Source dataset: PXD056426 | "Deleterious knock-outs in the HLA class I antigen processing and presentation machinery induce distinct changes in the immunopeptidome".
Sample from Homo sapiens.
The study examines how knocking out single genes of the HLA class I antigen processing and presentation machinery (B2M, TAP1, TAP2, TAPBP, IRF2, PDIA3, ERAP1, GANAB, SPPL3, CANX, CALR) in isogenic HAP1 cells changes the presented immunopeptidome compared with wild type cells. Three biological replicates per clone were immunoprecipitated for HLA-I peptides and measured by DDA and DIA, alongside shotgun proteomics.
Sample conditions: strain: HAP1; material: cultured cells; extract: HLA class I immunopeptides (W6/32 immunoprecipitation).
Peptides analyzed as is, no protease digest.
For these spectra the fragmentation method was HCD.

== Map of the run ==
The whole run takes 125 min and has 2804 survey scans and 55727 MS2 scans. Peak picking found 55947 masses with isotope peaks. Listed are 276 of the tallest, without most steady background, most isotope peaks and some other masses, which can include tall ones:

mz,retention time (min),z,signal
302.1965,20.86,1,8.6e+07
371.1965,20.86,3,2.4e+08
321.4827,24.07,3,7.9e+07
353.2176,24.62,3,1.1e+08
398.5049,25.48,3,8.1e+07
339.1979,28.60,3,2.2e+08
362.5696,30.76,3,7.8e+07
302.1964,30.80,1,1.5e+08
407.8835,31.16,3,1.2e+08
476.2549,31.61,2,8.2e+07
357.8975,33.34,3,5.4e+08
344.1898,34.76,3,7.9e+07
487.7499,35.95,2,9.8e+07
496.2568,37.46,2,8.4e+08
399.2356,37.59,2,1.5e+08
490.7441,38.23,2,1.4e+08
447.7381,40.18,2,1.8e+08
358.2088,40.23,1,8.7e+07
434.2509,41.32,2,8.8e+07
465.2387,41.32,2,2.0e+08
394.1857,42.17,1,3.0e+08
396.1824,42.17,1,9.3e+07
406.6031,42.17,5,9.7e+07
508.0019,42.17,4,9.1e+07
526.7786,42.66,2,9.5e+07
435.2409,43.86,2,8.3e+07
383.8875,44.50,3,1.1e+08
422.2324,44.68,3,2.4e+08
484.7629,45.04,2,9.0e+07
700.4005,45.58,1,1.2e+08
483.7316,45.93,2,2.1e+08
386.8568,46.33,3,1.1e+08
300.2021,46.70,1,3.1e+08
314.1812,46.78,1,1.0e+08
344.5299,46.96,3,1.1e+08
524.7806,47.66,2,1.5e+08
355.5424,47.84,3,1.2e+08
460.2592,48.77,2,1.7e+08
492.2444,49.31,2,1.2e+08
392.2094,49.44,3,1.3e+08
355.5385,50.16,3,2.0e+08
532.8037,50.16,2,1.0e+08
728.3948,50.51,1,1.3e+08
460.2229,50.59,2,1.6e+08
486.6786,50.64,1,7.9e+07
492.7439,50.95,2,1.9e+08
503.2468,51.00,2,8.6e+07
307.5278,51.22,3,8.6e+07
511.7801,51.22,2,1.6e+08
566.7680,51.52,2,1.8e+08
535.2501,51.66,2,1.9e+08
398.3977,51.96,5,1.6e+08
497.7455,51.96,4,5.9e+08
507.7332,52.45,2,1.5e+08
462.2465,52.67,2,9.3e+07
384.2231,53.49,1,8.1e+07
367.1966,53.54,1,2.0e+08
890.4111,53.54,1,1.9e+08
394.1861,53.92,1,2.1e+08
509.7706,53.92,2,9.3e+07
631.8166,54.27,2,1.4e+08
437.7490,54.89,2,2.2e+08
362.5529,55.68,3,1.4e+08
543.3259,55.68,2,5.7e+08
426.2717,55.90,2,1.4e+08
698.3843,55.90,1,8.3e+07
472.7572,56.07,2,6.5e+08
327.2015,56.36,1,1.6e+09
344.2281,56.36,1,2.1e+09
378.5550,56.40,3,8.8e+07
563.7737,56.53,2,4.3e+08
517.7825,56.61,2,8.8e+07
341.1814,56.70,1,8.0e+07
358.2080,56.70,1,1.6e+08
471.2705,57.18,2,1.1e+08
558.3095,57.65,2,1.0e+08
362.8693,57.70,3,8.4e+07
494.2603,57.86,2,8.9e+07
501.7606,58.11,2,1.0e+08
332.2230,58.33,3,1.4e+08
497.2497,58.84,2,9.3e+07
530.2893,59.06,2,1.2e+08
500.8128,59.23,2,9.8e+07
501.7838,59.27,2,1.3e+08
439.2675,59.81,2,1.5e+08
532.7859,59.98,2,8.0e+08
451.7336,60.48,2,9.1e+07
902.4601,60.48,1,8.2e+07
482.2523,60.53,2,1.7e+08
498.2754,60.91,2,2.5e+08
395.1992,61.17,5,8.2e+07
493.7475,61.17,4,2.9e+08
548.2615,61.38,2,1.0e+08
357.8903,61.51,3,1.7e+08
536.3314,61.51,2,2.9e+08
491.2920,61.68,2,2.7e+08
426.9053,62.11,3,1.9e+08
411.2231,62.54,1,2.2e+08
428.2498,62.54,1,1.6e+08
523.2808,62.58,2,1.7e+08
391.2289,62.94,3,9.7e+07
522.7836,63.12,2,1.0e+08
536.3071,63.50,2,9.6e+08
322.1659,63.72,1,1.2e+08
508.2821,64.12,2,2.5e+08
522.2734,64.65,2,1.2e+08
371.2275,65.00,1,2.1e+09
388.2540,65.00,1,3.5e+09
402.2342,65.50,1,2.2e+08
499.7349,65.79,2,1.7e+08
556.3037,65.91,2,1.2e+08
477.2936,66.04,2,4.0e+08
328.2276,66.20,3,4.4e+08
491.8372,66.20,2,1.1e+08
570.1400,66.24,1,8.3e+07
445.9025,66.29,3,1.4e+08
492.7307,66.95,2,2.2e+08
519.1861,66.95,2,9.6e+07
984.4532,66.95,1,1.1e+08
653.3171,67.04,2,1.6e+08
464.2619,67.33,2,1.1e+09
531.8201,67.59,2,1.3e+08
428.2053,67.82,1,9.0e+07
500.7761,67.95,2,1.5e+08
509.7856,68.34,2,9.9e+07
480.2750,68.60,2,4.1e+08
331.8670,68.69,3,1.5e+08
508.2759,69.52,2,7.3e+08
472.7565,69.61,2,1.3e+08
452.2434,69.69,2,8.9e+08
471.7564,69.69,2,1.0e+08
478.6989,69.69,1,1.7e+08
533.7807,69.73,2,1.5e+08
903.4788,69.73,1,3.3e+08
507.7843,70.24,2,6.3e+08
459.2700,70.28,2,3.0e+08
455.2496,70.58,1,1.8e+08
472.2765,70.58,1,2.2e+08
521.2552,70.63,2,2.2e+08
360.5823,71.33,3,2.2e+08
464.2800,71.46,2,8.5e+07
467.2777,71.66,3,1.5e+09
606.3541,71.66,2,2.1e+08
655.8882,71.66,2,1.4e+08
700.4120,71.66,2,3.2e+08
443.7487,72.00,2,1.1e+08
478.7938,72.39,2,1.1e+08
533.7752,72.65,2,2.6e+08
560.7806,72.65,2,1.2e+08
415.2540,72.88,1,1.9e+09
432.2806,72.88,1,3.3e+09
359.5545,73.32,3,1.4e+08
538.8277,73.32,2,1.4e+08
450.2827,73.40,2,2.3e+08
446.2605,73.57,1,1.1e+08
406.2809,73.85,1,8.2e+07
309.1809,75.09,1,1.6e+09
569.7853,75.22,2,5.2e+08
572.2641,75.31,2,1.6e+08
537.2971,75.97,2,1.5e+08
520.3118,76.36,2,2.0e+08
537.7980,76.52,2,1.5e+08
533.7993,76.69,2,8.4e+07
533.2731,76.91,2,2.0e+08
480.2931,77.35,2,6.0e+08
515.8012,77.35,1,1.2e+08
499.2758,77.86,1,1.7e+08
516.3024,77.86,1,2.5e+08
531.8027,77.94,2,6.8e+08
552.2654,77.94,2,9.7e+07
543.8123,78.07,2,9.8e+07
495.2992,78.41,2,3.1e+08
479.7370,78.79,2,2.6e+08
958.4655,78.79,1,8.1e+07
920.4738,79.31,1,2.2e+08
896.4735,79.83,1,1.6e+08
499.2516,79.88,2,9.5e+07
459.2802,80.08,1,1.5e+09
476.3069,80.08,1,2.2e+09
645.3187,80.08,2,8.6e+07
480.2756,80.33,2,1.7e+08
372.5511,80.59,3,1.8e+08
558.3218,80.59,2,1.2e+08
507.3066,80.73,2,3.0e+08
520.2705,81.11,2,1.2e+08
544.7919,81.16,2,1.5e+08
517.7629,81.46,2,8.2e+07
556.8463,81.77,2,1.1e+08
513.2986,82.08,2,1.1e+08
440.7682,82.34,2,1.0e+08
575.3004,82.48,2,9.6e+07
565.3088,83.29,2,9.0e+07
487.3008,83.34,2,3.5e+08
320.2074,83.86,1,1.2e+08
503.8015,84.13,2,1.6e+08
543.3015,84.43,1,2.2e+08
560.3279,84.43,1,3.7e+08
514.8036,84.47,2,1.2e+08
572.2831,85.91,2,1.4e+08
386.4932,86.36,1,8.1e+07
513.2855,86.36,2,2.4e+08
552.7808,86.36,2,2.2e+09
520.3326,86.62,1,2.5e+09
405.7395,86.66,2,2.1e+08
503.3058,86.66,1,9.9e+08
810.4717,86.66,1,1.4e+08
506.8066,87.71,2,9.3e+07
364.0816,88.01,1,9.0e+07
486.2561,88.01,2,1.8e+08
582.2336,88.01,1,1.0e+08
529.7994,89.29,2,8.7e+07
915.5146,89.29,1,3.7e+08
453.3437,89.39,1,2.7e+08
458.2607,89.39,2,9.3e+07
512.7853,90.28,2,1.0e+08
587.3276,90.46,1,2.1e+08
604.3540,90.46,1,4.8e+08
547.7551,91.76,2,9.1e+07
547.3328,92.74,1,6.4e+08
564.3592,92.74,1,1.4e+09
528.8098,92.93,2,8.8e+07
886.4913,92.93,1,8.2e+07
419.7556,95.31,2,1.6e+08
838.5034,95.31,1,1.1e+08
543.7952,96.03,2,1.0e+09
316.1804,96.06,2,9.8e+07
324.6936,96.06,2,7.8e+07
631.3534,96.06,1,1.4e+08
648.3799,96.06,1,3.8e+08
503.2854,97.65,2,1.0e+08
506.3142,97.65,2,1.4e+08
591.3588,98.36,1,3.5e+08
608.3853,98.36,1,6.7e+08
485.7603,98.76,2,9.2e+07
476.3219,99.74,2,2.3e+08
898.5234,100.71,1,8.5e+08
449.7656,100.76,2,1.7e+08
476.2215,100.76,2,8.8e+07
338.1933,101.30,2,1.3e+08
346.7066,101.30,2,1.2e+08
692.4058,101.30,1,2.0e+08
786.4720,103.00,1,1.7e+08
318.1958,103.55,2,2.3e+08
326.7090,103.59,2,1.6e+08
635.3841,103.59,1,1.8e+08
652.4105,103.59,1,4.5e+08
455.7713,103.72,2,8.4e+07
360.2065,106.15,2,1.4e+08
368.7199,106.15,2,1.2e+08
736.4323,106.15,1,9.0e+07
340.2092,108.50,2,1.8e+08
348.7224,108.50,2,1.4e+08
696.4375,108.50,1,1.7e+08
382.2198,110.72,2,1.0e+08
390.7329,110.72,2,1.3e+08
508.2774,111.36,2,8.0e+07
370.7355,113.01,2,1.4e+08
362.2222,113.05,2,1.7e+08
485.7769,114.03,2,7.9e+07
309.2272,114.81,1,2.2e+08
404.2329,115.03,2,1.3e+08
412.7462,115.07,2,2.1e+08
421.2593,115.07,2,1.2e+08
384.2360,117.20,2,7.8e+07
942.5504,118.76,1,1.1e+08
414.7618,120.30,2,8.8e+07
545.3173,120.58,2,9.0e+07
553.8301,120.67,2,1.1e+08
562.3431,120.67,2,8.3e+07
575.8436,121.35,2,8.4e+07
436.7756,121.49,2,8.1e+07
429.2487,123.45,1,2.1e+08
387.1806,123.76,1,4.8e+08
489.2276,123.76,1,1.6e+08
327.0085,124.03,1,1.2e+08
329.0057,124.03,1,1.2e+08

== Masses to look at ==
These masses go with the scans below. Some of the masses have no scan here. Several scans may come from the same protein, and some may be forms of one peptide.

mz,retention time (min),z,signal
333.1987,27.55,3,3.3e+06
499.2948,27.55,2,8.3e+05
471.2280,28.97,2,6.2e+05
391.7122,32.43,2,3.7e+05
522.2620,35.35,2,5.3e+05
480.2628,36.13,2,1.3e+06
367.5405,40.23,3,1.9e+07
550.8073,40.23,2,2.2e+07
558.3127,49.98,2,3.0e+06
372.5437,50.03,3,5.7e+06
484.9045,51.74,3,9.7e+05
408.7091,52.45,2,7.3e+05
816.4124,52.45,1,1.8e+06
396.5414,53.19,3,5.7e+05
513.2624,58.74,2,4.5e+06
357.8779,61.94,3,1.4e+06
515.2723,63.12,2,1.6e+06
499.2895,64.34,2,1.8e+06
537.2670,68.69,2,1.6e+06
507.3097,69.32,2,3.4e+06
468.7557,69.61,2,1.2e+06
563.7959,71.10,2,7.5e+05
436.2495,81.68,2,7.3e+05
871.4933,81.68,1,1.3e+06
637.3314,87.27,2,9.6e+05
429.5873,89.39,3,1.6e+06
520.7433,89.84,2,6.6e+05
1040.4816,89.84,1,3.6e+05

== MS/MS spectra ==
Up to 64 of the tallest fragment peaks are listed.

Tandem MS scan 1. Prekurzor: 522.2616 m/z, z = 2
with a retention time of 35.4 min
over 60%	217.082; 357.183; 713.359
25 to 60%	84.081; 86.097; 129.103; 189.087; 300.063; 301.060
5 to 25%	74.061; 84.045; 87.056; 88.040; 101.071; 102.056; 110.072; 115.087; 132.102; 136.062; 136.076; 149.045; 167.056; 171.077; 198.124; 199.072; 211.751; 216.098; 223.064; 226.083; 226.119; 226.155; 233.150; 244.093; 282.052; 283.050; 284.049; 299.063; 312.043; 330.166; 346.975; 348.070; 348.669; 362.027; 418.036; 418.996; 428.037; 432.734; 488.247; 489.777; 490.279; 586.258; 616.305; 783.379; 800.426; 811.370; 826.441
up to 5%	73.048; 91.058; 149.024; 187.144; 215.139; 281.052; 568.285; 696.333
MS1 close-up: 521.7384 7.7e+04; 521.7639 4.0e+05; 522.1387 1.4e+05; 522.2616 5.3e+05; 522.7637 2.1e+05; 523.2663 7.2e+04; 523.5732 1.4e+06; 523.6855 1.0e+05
What each peak is:
ion	m/z
y1 +L	132.102
y2 +T	233.150
y7	800.426
b2 +NE	244.093
b5 +ARD	586.258
b7 +PQ	811.370
y2-H2O	215.139
b2-H2O	226.083
a1	87.056
a2	216.098
a7	783.379
imm. T	74.061
imm. E-H2O	84.045
imm. L/I	86.097
imm. D	88.040
imm. Q	101.071
imm. E	102.056
Plausible peptides:
  NEARDPQTL (98%)

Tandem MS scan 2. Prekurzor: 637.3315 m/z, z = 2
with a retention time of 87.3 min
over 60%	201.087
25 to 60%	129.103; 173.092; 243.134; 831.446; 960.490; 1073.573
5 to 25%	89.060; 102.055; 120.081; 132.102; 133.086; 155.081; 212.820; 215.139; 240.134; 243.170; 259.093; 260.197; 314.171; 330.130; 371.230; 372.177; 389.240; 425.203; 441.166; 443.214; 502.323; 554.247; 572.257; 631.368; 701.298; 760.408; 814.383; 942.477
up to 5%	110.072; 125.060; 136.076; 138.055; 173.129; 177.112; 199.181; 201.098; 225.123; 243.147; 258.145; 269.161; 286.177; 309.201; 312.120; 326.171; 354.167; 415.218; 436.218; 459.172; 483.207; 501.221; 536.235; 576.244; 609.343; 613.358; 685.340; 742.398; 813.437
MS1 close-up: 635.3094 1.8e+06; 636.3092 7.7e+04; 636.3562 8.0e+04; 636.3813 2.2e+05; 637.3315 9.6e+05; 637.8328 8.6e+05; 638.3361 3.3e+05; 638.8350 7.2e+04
What each peak is:
ion	m/z
y1 +L	132.102
y2 +K	260.197
y3 +E	389.240
y4 +L	502.323
y5 +E	631.368
y6 +E	760.408
y7 +A	831.446
y8 +E	960.490
y9 +L	1073.573
b2 +AE	201.087
b3 +L	314.171
b4 +E	443.214
y2-NH3	243.170
y3-H2O	371.230
y5-H2O	613.358
y6-H2O	742.398
y7-H2O	813.437
y8-H2O	942.477
b4-H2O	425.203
a2	173.092
a3	286.177
a4	415.218
EL-CO internal	215.139
EL-H2O internal	225.123
EK-H2O internal	240.134
EL internal	243.134
EK internal	258.145
EE internal	259.093
EAE-H2O internal	312.120
EAE internal	330.130
ELE-H2O internal	354.167
ELE internal	372.177
EAEE internal	459.172
EELE internal	501.221
imm. E	102.055
Plausible peptides:
  AELEAEELEKL (99%)

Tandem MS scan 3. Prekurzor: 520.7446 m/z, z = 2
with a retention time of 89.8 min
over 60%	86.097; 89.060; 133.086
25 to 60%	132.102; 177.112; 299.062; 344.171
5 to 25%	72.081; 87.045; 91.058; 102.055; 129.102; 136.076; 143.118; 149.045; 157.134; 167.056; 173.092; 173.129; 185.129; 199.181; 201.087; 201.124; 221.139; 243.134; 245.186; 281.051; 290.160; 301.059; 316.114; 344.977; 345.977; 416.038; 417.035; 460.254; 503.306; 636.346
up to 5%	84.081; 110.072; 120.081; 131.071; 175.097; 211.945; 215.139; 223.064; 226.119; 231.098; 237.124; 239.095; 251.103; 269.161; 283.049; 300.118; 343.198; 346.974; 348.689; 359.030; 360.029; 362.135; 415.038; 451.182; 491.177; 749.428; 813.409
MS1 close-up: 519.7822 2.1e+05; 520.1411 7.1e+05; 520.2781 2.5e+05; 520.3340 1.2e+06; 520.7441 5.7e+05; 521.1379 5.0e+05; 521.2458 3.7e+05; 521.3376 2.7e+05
What each peak is:
ion	m/z
y1 +L	132.102
y2 +L	245.186
b2 +AE	201.087
b3 +D	316.114
a2	173.092
imm. L/I	86.097
imm. E	102.055
imm. Y	136.076
Plausible peptides:
  AEDYTESLL (90%)

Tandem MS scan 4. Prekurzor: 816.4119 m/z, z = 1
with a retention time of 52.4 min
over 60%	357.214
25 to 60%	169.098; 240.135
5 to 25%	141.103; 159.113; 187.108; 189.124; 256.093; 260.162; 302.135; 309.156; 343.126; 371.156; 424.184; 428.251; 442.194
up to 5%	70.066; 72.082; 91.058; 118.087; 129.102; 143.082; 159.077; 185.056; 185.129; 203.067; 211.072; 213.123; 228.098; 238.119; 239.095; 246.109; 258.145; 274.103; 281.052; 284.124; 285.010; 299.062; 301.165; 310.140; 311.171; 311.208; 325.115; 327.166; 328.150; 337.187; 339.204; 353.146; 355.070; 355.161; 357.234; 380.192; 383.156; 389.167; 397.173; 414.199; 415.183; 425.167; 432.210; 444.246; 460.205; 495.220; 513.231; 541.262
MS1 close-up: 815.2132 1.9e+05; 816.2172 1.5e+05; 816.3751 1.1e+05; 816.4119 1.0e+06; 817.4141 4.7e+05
What each peak is:
ion	m/z
y1 +V	118.087
y2 +A	189.124
y3 +A	260.162
y4 +P	357.214
y5 +A	428.251
b2 +SV	187.108
b3 +D	302.135
b4 +S	389.167
b5 +A	460.205
y4-H2O	339.204
b4-H2O	371.156
b5-H2O	442.194
a2	159.113
a5	432.210
AP-CO internal	141.103
AA internal	143.082
SA internal	159.077
AP internal	169.098
DS-H2O internal	185.056
DS internal	203.067
APA internal	240.135
DSA-H2O internal	256.093
DSA internal	274.103
APAA internal	311.171
SAPA internal	327.166
imm. P	70.066
imm. V	72.082
Plausible peptides:
  SVDSAPAAV (99%)

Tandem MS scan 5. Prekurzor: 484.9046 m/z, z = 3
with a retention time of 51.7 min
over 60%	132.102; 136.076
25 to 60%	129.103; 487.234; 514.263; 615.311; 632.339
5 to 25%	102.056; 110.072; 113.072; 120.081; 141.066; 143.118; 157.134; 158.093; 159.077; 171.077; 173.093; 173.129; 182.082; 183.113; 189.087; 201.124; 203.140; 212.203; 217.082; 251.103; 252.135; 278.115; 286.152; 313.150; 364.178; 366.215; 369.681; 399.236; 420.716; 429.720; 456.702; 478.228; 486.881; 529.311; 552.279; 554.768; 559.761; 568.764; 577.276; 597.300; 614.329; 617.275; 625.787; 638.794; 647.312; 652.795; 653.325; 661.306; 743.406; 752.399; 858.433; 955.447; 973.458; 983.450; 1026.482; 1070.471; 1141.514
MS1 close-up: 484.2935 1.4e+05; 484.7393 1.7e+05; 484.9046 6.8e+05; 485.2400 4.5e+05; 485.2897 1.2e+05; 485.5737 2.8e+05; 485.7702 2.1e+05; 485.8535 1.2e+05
What each peak is:
ion	m/z
y1 +L	132.102
y2 +A	203.140
b2 +RE	286.152
b3 +I	399.236
b4 +D	514.263
b5 +T	615.311
b6 +K	743.406
b7 +D	858.433
b7^2	429.720
b8 +D	973.458
b8^2	487.234
b9^2 +Y	568.764
b10^2 +N	625.787
b11^2 +A	661.306
b5-H2O	597.300
b7-H2O^2	420.716
b8-H2O	955.447
b8-H2O^2	478.228
b9-H2O^2	559.761
b10-NH3^2	617.275
b11-NH3^2	652.795
DT-CO internal	189.087
DT internal	217.082
YN internal	278.115
imm. E	102.056
imm. Y	136.076
Plausible peptides:
  REIDTKDDYNAL (99%)

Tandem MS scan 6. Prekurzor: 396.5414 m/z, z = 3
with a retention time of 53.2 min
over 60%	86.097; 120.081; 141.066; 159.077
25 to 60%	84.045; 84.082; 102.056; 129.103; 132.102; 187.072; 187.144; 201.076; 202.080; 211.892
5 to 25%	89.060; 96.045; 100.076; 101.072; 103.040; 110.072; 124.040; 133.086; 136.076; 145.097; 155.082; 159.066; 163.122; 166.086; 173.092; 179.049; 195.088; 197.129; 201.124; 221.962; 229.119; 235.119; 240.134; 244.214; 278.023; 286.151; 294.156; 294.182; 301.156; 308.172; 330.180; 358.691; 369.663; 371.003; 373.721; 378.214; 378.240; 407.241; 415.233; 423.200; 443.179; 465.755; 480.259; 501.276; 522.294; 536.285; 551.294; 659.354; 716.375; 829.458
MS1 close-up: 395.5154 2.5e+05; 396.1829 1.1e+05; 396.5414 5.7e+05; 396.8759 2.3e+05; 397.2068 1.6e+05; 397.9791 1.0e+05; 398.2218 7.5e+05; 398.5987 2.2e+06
What each peak is:
ion	m/z
y1 +F	166.086
y2 +K	294.182
y4 +VE	522.294
y5 +H	659.354
y5^2	330.180
y6 +G	716.375
y6^2	358.691
y7 +I	829.458
y7^2	415.233
y8^2 +T	465.755
y9^2 +A	501.276
b2 +GE	187.072
a2	159.077
GHV internal	294.156
IGH internal	308.172
IGHV internal	407.241
GHVE internal	423.200
imm. E-H2O	84.045
imm. K-NH3	84.082
imm. L/I	86.097
imm. E	102.056
imm. H	110.072
imm. F	120.081
Plausible peptides:
  GEATIGHVEKF (99%)

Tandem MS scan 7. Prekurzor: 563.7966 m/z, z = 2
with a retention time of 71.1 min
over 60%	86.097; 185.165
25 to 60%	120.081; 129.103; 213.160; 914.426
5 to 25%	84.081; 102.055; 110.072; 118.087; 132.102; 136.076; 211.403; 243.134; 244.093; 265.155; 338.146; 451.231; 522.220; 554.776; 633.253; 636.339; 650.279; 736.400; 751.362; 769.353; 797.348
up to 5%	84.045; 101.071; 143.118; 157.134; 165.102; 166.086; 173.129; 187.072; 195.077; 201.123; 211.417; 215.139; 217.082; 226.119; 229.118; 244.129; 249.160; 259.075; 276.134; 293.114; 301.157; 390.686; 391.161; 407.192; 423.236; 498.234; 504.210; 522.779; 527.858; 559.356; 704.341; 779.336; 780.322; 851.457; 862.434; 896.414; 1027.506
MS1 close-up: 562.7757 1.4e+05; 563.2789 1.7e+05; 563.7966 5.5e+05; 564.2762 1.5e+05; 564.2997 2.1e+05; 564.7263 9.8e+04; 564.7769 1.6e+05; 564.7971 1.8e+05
What each peak is:
ion	m/z
y1 +V	118.087
y2 +F	265.155
y5 +KDQ	636.339
y6 +D	751.362
y7 +Y	914.426
y8 +I	1027.506
b2 +VI	213.160
b7	862.434
y7-H2O	896.414
a2	185.165
DQ internal	244.093
DK internal	244.129
QF internal	276.134
DQF internal	391.161
YDK internal	407.192
YDKD internal	522.220
imm. Q-NH3	84.045
imm. K-NH3	84.081
imm. L/I	86.097
imm. Q	101.071
imm. F	120.081
imm. Y	136.076
Plausible peptides:
  VIYDKDQFV (90%)

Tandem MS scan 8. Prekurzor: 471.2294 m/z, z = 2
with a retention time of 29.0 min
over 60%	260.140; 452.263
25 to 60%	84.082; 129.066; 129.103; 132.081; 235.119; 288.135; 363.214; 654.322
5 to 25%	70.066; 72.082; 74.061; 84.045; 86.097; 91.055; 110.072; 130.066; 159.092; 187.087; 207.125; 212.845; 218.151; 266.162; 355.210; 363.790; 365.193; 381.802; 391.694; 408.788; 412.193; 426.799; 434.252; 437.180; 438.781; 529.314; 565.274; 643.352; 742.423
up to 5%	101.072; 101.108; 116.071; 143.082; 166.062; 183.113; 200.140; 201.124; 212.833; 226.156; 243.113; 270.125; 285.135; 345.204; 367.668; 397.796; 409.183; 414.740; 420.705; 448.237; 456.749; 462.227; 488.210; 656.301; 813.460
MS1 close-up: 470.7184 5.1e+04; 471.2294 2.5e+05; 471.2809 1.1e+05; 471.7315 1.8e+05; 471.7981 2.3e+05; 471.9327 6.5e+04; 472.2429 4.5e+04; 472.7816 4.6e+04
What each peak is:
ion	m/z
y2 +KA	218.151
y3 +H	355.210
y4 +P	452.263
y6 +SD	654.322
y7^2 +W	420.705
b2 +TW	288.135
y2-H2O	200.140
y2-NH3	201.124
y4-H2O	434.252
y7-NH3^2	412.193
b2-H2O	270.125
a1	74.061
a2	260.140
prec-H2O^2	462.227
PH-CO internal	207.125
PH internal	235.119
HK internal	266.162
PHK internal	363.214
SDPH internal	437.180
imm. P	70.066
imm. K-NH3	84.082
imm. K	101.108
imm. H	110.072
imm. W	159.092
Plausible peptides:
  TWSDPHKA (95%)

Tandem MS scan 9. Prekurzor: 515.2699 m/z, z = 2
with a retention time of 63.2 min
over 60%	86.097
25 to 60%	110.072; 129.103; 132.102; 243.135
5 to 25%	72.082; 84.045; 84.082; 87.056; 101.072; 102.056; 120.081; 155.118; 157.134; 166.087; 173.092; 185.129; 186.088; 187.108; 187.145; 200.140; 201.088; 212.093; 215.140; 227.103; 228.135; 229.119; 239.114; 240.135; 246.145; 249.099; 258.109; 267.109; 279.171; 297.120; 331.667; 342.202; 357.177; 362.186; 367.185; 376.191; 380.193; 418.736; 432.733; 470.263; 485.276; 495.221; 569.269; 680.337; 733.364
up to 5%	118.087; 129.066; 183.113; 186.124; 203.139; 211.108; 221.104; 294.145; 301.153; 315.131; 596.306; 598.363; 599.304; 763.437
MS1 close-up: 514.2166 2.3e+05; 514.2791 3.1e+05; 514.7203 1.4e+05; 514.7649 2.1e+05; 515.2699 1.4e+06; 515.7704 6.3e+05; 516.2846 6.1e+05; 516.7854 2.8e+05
What each peak is:
ion	m/z
y1 +F	166.087
y2 +L	279.171
y7	763.437
b2 +HE	267.109
b3 +I	380.193
b4 +D	495.221
b6 +GK	680.337
b7^2 +A	376.191
b8^2 +L	432.733
b2-H2O	249.099
b3-H2O	362.186
b6-H2O^2	331.667
b7-H2O	733.364
b7-H2O^2	367.185
a2	239.114
DGK internal	301.153
imm. E-H2O	84.045
imm. K-NH3	84.082
imm. L/I	86.097
imm. E	102.056
imm. H	110.072
imm. F	120.081
Plausible peptides:
  HEIDGKALF (90%)

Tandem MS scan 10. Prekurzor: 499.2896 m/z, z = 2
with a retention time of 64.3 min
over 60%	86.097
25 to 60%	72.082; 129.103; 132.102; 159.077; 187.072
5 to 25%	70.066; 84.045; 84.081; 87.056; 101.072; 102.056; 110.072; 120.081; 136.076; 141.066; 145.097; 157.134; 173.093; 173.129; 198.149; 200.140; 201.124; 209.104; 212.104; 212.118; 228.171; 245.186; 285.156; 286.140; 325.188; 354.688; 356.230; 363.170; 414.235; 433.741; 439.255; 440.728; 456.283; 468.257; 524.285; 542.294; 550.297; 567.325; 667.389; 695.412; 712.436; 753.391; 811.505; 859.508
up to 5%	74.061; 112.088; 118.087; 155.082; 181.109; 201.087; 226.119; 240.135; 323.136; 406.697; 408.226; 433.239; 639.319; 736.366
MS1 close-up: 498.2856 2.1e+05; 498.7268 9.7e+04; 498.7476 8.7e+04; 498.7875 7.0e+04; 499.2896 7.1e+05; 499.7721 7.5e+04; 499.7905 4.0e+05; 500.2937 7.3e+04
What each peak is:
ion	m/z
y1 +L	132.102
y2 +L	245.186
y4 +PN	456.283
y6 +KQ	712.436
y7 +V	811.505
b2 +GE	187.072
b3 +V	286.140
b4 +K	414.235
b5 +Q	542.294
b7 +PN	753.391
b8^2 +L	433.741
y4-NH3	439.255
y6-NH3	695.412
b5-H2O	524.285
b7-NH3	736.366
a2	159.077
PN internal	212.104
QP internal	226.119
VK internal	228.171
PNL internal	325.188
VKQ internal	356.230
KQPN internal	468.257
imm. P	70.066
imm. V	72.082
imm. E-H2O	84.045
imm. K-NH3	84.081
imm. L/I	86.097
imm. N	87.056
imm. Q	101.072
imm. E	102.056
Plausible peptides:
  GEVKQPNLL (99%)

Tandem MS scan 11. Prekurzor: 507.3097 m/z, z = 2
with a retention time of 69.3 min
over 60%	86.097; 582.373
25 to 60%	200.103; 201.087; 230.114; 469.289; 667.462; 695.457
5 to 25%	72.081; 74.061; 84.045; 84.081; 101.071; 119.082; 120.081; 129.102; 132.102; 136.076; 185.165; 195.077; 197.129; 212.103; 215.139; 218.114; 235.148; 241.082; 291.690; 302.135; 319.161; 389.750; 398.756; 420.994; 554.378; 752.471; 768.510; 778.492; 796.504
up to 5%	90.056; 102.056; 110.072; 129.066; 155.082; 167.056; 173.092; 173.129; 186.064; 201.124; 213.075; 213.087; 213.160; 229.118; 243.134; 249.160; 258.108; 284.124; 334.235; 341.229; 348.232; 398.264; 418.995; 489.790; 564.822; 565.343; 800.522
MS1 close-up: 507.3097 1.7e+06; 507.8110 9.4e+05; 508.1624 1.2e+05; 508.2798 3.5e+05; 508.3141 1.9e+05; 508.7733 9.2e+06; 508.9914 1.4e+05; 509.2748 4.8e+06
What each peak is:
ion	m/z
y1 +A	90.056
y2 +Q	218.114
y3 +T	319.161
b3 +RLA	341.229
b4 +Q	469.289
b4^2	235.148
b5 +L	582.373
b5^2	291.690
b6 +I	695.457
b6^2	348.232
b7 +T	796.504
b7^2	398.756
y2-H2O	200.103
y2-NH3	201.087
y3-NH3	302.135
b5-NH3	565.343
b7-H2O	778.492
b7-H2O^2	389.750
a5	554.378
a6	667.462
a7	768.510
IT-H2O internal	197.129
TQ-H2O internal	212.103
IT internal	215.139
TQ internal	230.114
imm. T	74.061
imm. Q-NH3	84.045
imm. L/I	86.097
imm. Q	101.071
Plausible peptides:
  RLAQLITQA (99%)

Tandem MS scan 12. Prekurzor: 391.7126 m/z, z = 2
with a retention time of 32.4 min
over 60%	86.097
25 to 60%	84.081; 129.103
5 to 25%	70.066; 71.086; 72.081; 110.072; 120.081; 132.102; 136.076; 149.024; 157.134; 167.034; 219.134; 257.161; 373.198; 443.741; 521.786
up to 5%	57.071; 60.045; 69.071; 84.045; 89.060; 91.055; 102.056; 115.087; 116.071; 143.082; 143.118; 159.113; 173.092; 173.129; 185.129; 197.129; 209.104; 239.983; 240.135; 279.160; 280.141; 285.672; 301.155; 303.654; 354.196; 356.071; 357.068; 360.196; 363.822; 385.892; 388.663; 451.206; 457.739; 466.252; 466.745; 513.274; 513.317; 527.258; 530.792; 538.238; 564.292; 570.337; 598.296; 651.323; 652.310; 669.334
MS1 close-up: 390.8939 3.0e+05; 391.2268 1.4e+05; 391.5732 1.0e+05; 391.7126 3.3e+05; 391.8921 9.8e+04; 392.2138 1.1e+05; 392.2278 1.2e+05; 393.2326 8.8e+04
What each peak is:
ion	m/z
y1 +L	132.102
y2 +S	219.134
y5 +HGN	527.258
y6 +A	598.296
y7 +A	669.334
b2 +IA	185.129
b6	564.292
b7 +S	651.323
y7-NH3	652.310
a2	157.134
AAH internal	280.141
imm. S	60.045
imm. L/I	86.097
imm. H	110.072
Plausible peptides:
  IAAHGNSL (80%)
  another sequence or form (20%)

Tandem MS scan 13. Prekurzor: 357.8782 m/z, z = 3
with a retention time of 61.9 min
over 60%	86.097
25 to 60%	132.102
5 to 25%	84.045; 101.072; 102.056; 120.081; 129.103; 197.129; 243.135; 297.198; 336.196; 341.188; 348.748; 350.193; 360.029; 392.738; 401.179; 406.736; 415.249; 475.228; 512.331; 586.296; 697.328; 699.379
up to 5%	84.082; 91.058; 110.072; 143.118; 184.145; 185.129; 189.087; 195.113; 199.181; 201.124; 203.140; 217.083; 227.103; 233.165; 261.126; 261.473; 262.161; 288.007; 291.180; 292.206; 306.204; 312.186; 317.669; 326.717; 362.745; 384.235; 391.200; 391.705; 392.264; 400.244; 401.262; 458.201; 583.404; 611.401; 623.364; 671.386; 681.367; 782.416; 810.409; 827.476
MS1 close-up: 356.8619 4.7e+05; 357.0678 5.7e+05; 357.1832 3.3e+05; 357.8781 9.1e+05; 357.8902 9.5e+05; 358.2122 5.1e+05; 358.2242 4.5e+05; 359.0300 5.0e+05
What each peak is:
ion	m/z
y1 +L	132.102
b3 +RED	401.179
b4 +G	458.201
b5 +K	586.296
b6 +I	699.379
b6^2	350.193
b7^2 +I	406.736
y2-NH3	243.135
b6-H2O	681.367
b6-H2O^2	341.188
a6	671.386
imm. E-H2O	84.045
imm. K-NH3	84.082
imm. L/I	86.097
imm. Q	101.072
imm. E	102.056
Plausible peptides:
  REDGKIIQL (80%)
  TGRAEALIQL (15%)

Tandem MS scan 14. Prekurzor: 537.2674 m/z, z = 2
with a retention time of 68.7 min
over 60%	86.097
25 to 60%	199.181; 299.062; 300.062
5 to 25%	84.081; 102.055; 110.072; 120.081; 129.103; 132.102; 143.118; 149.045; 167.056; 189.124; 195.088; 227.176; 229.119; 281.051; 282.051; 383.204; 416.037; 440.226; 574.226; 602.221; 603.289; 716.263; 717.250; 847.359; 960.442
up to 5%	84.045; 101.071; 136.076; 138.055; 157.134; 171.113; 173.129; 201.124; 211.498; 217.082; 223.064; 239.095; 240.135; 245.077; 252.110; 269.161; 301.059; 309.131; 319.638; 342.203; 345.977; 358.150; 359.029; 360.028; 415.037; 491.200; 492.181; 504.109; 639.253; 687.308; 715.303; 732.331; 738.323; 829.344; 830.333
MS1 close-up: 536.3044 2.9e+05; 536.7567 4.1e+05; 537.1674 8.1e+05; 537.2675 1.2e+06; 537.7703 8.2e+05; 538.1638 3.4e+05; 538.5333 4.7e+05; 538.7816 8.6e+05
What each peak is:
ion	m/z
y1 +L	132.102
y3 +HN	383.204
y4 +G	440.226
y5 +Y	603.289
y6 +E	732.331
y7 +D	847.359
y8 +L	960.442
b2 +IL	227.176
b3 +D	342.203
y2-NH3	229.119
y6-NH3	715.303
y7-H2O	829.344
y7-NH3	830.333
a2	199.181
GH internal	195.088
DE-CO internal	217.082
DE internal	245.077
HN internal	252.110
GHN internal	309.131
YGH internal	358.150
imm. E-H2O	84.045
imm. L/I	86.097
imm. E	102.055
imm. H	110.072
imm. Y	136.076
Plausible peptides:
  ILDEYGHNL (99%)

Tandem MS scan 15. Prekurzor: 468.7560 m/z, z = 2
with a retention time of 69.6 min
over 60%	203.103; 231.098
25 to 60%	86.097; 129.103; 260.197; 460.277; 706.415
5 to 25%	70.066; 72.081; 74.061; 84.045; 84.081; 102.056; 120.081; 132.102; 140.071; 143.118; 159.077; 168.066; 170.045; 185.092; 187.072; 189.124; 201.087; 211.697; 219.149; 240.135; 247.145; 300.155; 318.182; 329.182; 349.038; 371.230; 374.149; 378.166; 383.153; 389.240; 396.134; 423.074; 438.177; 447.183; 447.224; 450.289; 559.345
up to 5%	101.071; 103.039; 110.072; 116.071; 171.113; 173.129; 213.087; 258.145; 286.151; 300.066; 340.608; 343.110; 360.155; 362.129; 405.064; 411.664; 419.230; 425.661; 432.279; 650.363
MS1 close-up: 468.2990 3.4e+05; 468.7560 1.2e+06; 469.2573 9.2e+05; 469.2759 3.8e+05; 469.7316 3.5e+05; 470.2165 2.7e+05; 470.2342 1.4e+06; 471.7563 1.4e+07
What each peak is:
ion	m/z
y1 +L	132.102
y2 +K	260.197
y3 +E	389.240
y4 +A	460.277
y5 +V	559.345
y6 +F	706.415
b2 +TE	231.098
b3 +F	378.166
y3-H2O	371.230
b2-H2O	213.087
b3-H2O	360.155
a1	74.061
a2	203.103
VA-CO internal	143.118
VA internal	171.113
AE internal	201.087
FV-CO internal	219.149
EK-H2O internal	240.135
FV internal	247.145
EK internal	258.145
VAE internal	300.155
FVA internal	318.182
AEK internal	329.182
EFVA internal	447.224
imm. V	72.081
imm. E-H2O	84.045
imm. K-NH3	84.081
imm. L/I	86.097
imm. E	102.056
imm. F	120.081
Plausible peptides:
  TEFVAEKL (99%)

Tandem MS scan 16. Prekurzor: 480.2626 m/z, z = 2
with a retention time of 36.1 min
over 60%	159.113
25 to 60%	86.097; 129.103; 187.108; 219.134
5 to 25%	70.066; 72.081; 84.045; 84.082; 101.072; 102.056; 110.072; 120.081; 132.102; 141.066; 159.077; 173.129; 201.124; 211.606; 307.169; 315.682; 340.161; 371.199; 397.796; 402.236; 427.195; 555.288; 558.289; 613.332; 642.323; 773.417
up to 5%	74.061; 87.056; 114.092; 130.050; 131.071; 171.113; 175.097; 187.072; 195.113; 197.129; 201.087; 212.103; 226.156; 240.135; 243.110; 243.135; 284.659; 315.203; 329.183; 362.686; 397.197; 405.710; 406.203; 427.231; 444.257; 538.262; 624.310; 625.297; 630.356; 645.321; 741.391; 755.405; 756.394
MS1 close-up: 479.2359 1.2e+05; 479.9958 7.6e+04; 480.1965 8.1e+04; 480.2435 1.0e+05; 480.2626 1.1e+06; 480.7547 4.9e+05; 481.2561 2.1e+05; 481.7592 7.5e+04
What each peak is:
ion	m/z
y1 +L	132.102
y2 +S	219.134
y5 +PNQ	558.289
y6 +S	645.321
y7 +K	773.417
b2 +SV	187.108
b3 +K	315.203
b4 +S	402.236
b6 +PN	613.332
b6^2	307.169
b7 +Q	741.391
b7^2	371.199
y1-H2O	114.092
y2-H2O	201.124
y3-H2O	329.183
y7-H2O	755.405
y7-NH3	756.394
b7-NH3^2	362.686
b8-H2O^2	405.710
b8-NH3^2	406.203
a2	159.113
PN internal	212.103
NQ internal	243.110
PNQ internal	340.161
SPNQ internal	427.195
KSPN internal	427.231
imm. P	70.066
imm. V	72.081
imm. Q-NH3	84.045
imm. K-NH3	84.082
imm. L/I	86.097
imm. N	87.056
imm. Q	101.072
Plausible peptides:
  SVKSPNQSL (99%)

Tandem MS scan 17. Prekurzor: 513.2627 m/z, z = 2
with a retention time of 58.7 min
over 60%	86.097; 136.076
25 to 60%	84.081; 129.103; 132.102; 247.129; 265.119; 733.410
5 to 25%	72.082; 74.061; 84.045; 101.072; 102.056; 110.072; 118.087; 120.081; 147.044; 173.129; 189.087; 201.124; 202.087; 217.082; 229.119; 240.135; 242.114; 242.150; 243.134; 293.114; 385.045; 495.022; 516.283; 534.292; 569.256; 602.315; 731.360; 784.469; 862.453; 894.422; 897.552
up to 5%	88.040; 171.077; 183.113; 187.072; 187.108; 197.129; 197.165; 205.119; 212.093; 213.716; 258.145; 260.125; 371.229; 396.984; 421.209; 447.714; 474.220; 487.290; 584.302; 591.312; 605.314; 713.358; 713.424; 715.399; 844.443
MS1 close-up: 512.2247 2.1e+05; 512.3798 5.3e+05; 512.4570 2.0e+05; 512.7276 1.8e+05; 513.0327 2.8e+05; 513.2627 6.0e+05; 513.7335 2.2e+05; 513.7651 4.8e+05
What each peak is:
ion	m/z
y1 +L	132.102
y2 +D	247.129
y6	605.314
y7 +K	733.410
y8 +E	862.453
b2 +YE	293.114
b3 +K	421.209
b4 +L	534.292
b5 +G	591.312
b8 +STD	894.422
b8^2	447.714
y2-H2O	229.119
y5-H2O	474.220
y7-H2O	715.399
y8-H2O	844.443
b4-H2O	516.283
a2	265.119
ST-H2O internal	171.077
ST internal	189.087
TD internal	217.082
EK-H2O internal	240.135
EK internal	258.145
EKL internal	371.229
imm. T	74.061
imm. E-H2O	84.045
imm. K-NH3	84.081
imm. L/I	86.097
imm. D	88.040
imm. E	102.056
imm. Y	136.076
Plausible peptides:
  YEKLGSTDL (99%)

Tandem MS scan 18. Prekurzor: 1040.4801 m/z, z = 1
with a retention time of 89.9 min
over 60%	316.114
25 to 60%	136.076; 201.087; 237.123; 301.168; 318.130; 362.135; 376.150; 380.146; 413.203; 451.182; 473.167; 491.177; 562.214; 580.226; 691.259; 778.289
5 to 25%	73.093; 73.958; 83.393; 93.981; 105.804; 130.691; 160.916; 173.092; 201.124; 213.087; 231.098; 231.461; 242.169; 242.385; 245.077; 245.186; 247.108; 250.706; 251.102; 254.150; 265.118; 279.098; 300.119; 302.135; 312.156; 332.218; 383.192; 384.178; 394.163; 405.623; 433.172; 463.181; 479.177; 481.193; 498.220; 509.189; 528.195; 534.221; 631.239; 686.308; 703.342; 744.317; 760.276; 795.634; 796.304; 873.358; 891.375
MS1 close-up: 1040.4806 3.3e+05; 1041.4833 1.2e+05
The same neutral mass as scan 3, in a different charge state and at about the same time. Recurring here: scan 3's b2, b3 and y2.
What each peak is:
ion	m/z
y2 +LL	245.186
y3 +S	332.218
b2 +AE	201.087
b3 +D	316.114
b4 +Y	479.177
b5 +T	580.226
b7 +ES	796.304
b5-H2O	562.214
b6-H2O	691.259
b7-H2O	778.289
b8-H2O	891.375
a2	173.092
a4	451.182
TES-H2O internal	300.119
TES internal	318.130
DYT-H2O internal	362.135
YTE-H2O internal	376.150
DYT internal	380.146
YTE internal	394.163
YTES internal	481.193
EDYT internal	509.189
imm. Y	136.076
Plausible peptides:
  AEDYTESLL (99%)

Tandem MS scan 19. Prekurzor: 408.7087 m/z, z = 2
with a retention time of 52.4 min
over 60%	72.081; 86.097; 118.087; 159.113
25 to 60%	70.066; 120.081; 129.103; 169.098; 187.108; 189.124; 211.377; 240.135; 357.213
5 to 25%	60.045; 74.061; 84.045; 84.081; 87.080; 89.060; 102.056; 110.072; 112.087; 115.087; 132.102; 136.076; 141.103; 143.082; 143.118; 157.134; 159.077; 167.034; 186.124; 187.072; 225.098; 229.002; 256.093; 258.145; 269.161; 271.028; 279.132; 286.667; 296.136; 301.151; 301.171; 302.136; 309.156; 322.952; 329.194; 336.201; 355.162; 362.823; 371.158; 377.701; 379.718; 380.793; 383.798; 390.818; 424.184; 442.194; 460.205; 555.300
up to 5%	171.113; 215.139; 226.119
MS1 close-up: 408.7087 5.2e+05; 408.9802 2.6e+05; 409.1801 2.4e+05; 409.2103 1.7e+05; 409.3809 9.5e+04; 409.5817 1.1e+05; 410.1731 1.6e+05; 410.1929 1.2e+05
Same neutral mass as scan 4, at another charge and at about the same time. Recurring here: scan 4's b2, b3, b5, y1, y2 and y4.
What each peak is:
ion	m/z
y1 +V	118.087
y2 +A	189.124
y4 +PA	357.213
b2 +SV	187.108
b3 +D	302.136
b5 +SA	460.205
y2-H2O	171.113
b2-H2O	169.098
b4-H2O	371.158
b5-H2O	442.194
a1	60.045
a2	159.113
AA-CO internal	115.087
AA internal	143.082
SA internal	159.077
APA internal	240.135
imm. P	70.066
imm. V	72.081
Plausible peptides:
  SVDSAPAAV (98%)

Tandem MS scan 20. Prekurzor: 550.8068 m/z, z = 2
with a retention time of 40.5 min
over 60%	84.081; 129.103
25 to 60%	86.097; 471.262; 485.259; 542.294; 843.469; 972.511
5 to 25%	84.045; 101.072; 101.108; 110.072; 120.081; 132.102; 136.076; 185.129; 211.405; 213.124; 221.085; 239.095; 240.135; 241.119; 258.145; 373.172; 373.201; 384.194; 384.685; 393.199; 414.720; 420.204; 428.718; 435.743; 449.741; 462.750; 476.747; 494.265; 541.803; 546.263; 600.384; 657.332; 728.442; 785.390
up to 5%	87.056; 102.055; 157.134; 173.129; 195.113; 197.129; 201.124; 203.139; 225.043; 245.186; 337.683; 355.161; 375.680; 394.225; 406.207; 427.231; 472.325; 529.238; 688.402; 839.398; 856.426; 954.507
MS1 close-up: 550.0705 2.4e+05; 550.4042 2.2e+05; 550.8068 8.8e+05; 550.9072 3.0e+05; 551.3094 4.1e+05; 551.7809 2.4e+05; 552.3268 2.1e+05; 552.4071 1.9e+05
What each peak is:
ion	m/z
y1 +L	132.102
y2 +L	245.186
y4 +RA	472.325
y5 +Q	600.384
y6 +Q	728.442
y7 +D	843.469
y8 +E	972.511
b2 +KE	258.145
b3 +D	373.172
b6 +QQR	785.390
b6^2	393.199
b7 +A	856.426
b7^2	428.718
b8^2 +L	485.259
y8-H2O	954.507
b2-H2O	240.135
b2-NH3	241.119
b3-H2O	355.161
b6-H2O^2	384.194
b6-NH3^2	384.685
b7-NH3	839.398
b7-NH3^2	420.204
b8-NH3^2	476.747
a1	101.108
prec-H2O^2	541.803
prec-NH3^2	542.294
AL-CO internal	157.134
AL internal	185.129
imm. E-H2O	84.045
imm. K-NH3	84.081
imm. L/I	86.097
imm. Q	101.072
imm. E	102.055
Plausible peptides:
  KEDQQRALL (99%)

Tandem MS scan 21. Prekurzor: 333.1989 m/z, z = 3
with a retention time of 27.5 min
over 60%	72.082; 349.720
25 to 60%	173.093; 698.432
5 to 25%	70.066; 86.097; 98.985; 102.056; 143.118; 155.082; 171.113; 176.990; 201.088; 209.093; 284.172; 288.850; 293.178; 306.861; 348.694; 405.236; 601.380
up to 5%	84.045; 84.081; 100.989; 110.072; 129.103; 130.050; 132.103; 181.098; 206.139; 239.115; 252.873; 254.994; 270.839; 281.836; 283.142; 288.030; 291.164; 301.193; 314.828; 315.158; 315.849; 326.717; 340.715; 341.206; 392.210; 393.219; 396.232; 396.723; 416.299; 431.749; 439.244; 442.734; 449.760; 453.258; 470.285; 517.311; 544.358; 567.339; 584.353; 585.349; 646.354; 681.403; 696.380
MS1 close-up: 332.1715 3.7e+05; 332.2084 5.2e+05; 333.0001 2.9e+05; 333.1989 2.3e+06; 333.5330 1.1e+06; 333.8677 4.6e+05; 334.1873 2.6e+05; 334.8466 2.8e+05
What each peak is:
ion	m/z
y1 +I	132.103
y3 +RK	416.299
y4 +Q	544.358
y5 +G	601.380
y5^2	301.193
y6 +P	698.432
y6^2	349.720
y8^2 +AE	449.760
b2 +VA	171.113
y5-NH3	584.353
y6-NH3	681.403
y6-NH3^2	341.206
y7-H2O^2	405.236
a2	143.118
PG internal	155.082
AE-CO internal	173.093
AE internal	201.088
PGQ internal	283.142
PGQR internal	439.244
GQRK internal	470.285
PGQRK internal	567.339
imm. P	70.066
imm. V	72.082
imm. E-H2O	84.045
imm. K-NH3	84.081
imm. L/I	86.097
imm. E	102.056
Plausible peptides:
  VAEPGQRKI (99%)

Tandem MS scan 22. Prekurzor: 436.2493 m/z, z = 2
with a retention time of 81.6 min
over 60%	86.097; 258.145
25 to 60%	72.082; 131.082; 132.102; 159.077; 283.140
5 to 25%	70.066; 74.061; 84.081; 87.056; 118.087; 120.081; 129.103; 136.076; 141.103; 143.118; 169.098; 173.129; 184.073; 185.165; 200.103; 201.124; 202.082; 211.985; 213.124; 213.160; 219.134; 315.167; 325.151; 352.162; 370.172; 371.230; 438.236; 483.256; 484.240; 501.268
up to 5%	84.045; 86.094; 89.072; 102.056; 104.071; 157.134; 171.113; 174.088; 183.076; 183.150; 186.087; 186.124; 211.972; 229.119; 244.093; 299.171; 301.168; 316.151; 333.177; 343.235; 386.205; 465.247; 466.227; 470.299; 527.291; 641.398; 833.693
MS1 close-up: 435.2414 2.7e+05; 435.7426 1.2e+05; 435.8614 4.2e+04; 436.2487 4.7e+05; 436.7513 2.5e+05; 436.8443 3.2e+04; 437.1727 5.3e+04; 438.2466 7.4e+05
What each peak is:
ion	m/z
y1 +L	132.102
y2 +S	219.134
y3 +N	333.177
y5 +PA	501.268
b2 +SA	159.077
b3 +V	258.145
b4 +I	371.230
y2-H2O	201.124
y3-H2O	315.167
y3-NH3	316.151
y4-H2O	386.205
y5-H2O	483.256
y5-NH3	484.240
a2	131.082
a4	343.235
PA-CO internal	141.103
AV-CO internal	143.118
PA internal	169.098
AV internal	171.113
NS-CO internal	174.088
NS-H2O internal	184.073
VI-CO internal	185.165
AN internal	186.087
NS internal	202.082
VI internal	213.160
PAN internal	283.140
PANS internal	370.172
imm. P	70.066
imm. V	72.082
imm. L/I	86.097
imm. N	87.056
Plausible peptides:
  SAVIPANSL (99%)

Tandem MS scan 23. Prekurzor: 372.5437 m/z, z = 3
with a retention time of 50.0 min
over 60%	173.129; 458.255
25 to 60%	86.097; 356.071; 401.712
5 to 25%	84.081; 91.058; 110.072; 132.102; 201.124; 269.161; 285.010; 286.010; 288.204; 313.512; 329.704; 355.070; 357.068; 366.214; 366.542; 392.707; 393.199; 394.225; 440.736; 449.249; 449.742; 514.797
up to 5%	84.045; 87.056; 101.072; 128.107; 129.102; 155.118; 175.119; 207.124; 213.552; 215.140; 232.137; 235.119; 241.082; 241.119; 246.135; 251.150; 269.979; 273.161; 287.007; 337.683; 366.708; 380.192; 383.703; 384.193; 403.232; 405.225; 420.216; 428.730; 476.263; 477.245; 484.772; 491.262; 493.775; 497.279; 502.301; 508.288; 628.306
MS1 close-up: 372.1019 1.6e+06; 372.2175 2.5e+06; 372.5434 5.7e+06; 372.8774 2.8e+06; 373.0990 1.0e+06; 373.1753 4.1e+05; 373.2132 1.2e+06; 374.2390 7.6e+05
What each peak is:
ion	m/z
y1 +L	132.102
y2 +R	288.204
y3 +D	403.232
y4 +V	502.301
y5^2 +R	329.704
y6^2 +E	394.225
y7^2 +Q	458.255
y8^2 +L	514.797
b2 +SL	201.124
y7-H2O^2	449.249
y7-NH3^2	449.742
a2	173.129
prec-H2O^3	366.542
imm. E-H2O	84.045
imm. L/I	86.097
imm. Q	101.072
Plausible peptides:
  SLQERVDRL (99%)

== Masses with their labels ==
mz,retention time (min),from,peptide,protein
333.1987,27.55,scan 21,VAEPGQRKI,PUM1
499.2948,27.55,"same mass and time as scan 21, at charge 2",VAEPGQRKI,PUM1
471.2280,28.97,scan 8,TWSDPHKA,DCXR
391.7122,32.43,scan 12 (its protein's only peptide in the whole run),IAAHGNSL (uncertain),"PGAM2 (or a close relative), if the peptide is right (rests on one peptide)"
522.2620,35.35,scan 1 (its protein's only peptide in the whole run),NEARDPQTL,MYRIP (rests on one peptide)
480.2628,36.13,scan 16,SVKSPNQSL,RAD51AP1
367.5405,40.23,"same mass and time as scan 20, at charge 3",KEDQQRALL,MTCL2
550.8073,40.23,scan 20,KEDQQRALL,MTCL2
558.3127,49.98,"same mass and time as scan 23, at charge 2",SLQERVDRL,WASF1
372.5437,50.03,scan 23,SLQERVDRL,WASF1
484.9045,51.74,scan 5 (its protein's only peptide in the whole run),REIDTKDDYNAL,IL17RB (rests on one peptide)
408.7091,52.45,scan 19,SVDSAPAAV,RAD51AP1
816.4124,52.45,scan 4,SVDSAPAAV,RAD51AP1
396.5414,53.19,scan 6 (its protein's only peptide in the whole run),GEATIGHVEKF,PCGF6 (rests on one peptide)
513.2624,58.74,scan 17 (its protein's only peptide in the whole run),YEKLGSTDL,ATP13A1 (rests on one peptide)
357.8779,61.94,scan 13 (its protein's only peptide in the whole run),REDGKIIQL (uncertain),"TRPM3, if the peptide is right (rests on one peptide)"
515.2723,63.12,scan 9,HEIDGKALF,SCML2
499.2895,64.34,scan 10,GEVKQPNLL,ZNF318
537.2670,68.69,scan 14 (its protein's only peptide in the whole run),ILDEYGHNL,NEURL4 (rests on one peptide)
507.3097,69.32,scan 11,RLAQLITQA,SMPD4
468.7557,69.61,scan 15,TEFVAEKL,LSG1
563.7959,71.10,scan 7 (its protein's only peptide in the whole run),VIYDKDQFV,DPH3 (rests on one peptide)
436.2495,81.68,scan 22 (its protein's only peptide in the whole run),SAVIPANSL,SALL1 (rests on one peptide)
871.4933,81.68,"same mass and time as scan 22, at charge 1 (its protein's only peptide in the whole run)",SAVIPANSL,SALL1 (rests on one peptide)
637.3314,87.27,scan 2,AELEAEELEKL,TPX2
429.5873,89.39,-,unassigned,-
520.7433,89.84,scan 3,AEDYTESLL,PRC1
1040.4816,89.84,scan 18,AEDYTESLL,PRC1

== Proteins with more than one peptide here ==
- Scans 4, 16 and 19: 2 peptides of RAD51-associated protein 1 (RAD51AP1, Q96B01). These scans cover residues 260-268 and 324-332 of its 352 residues.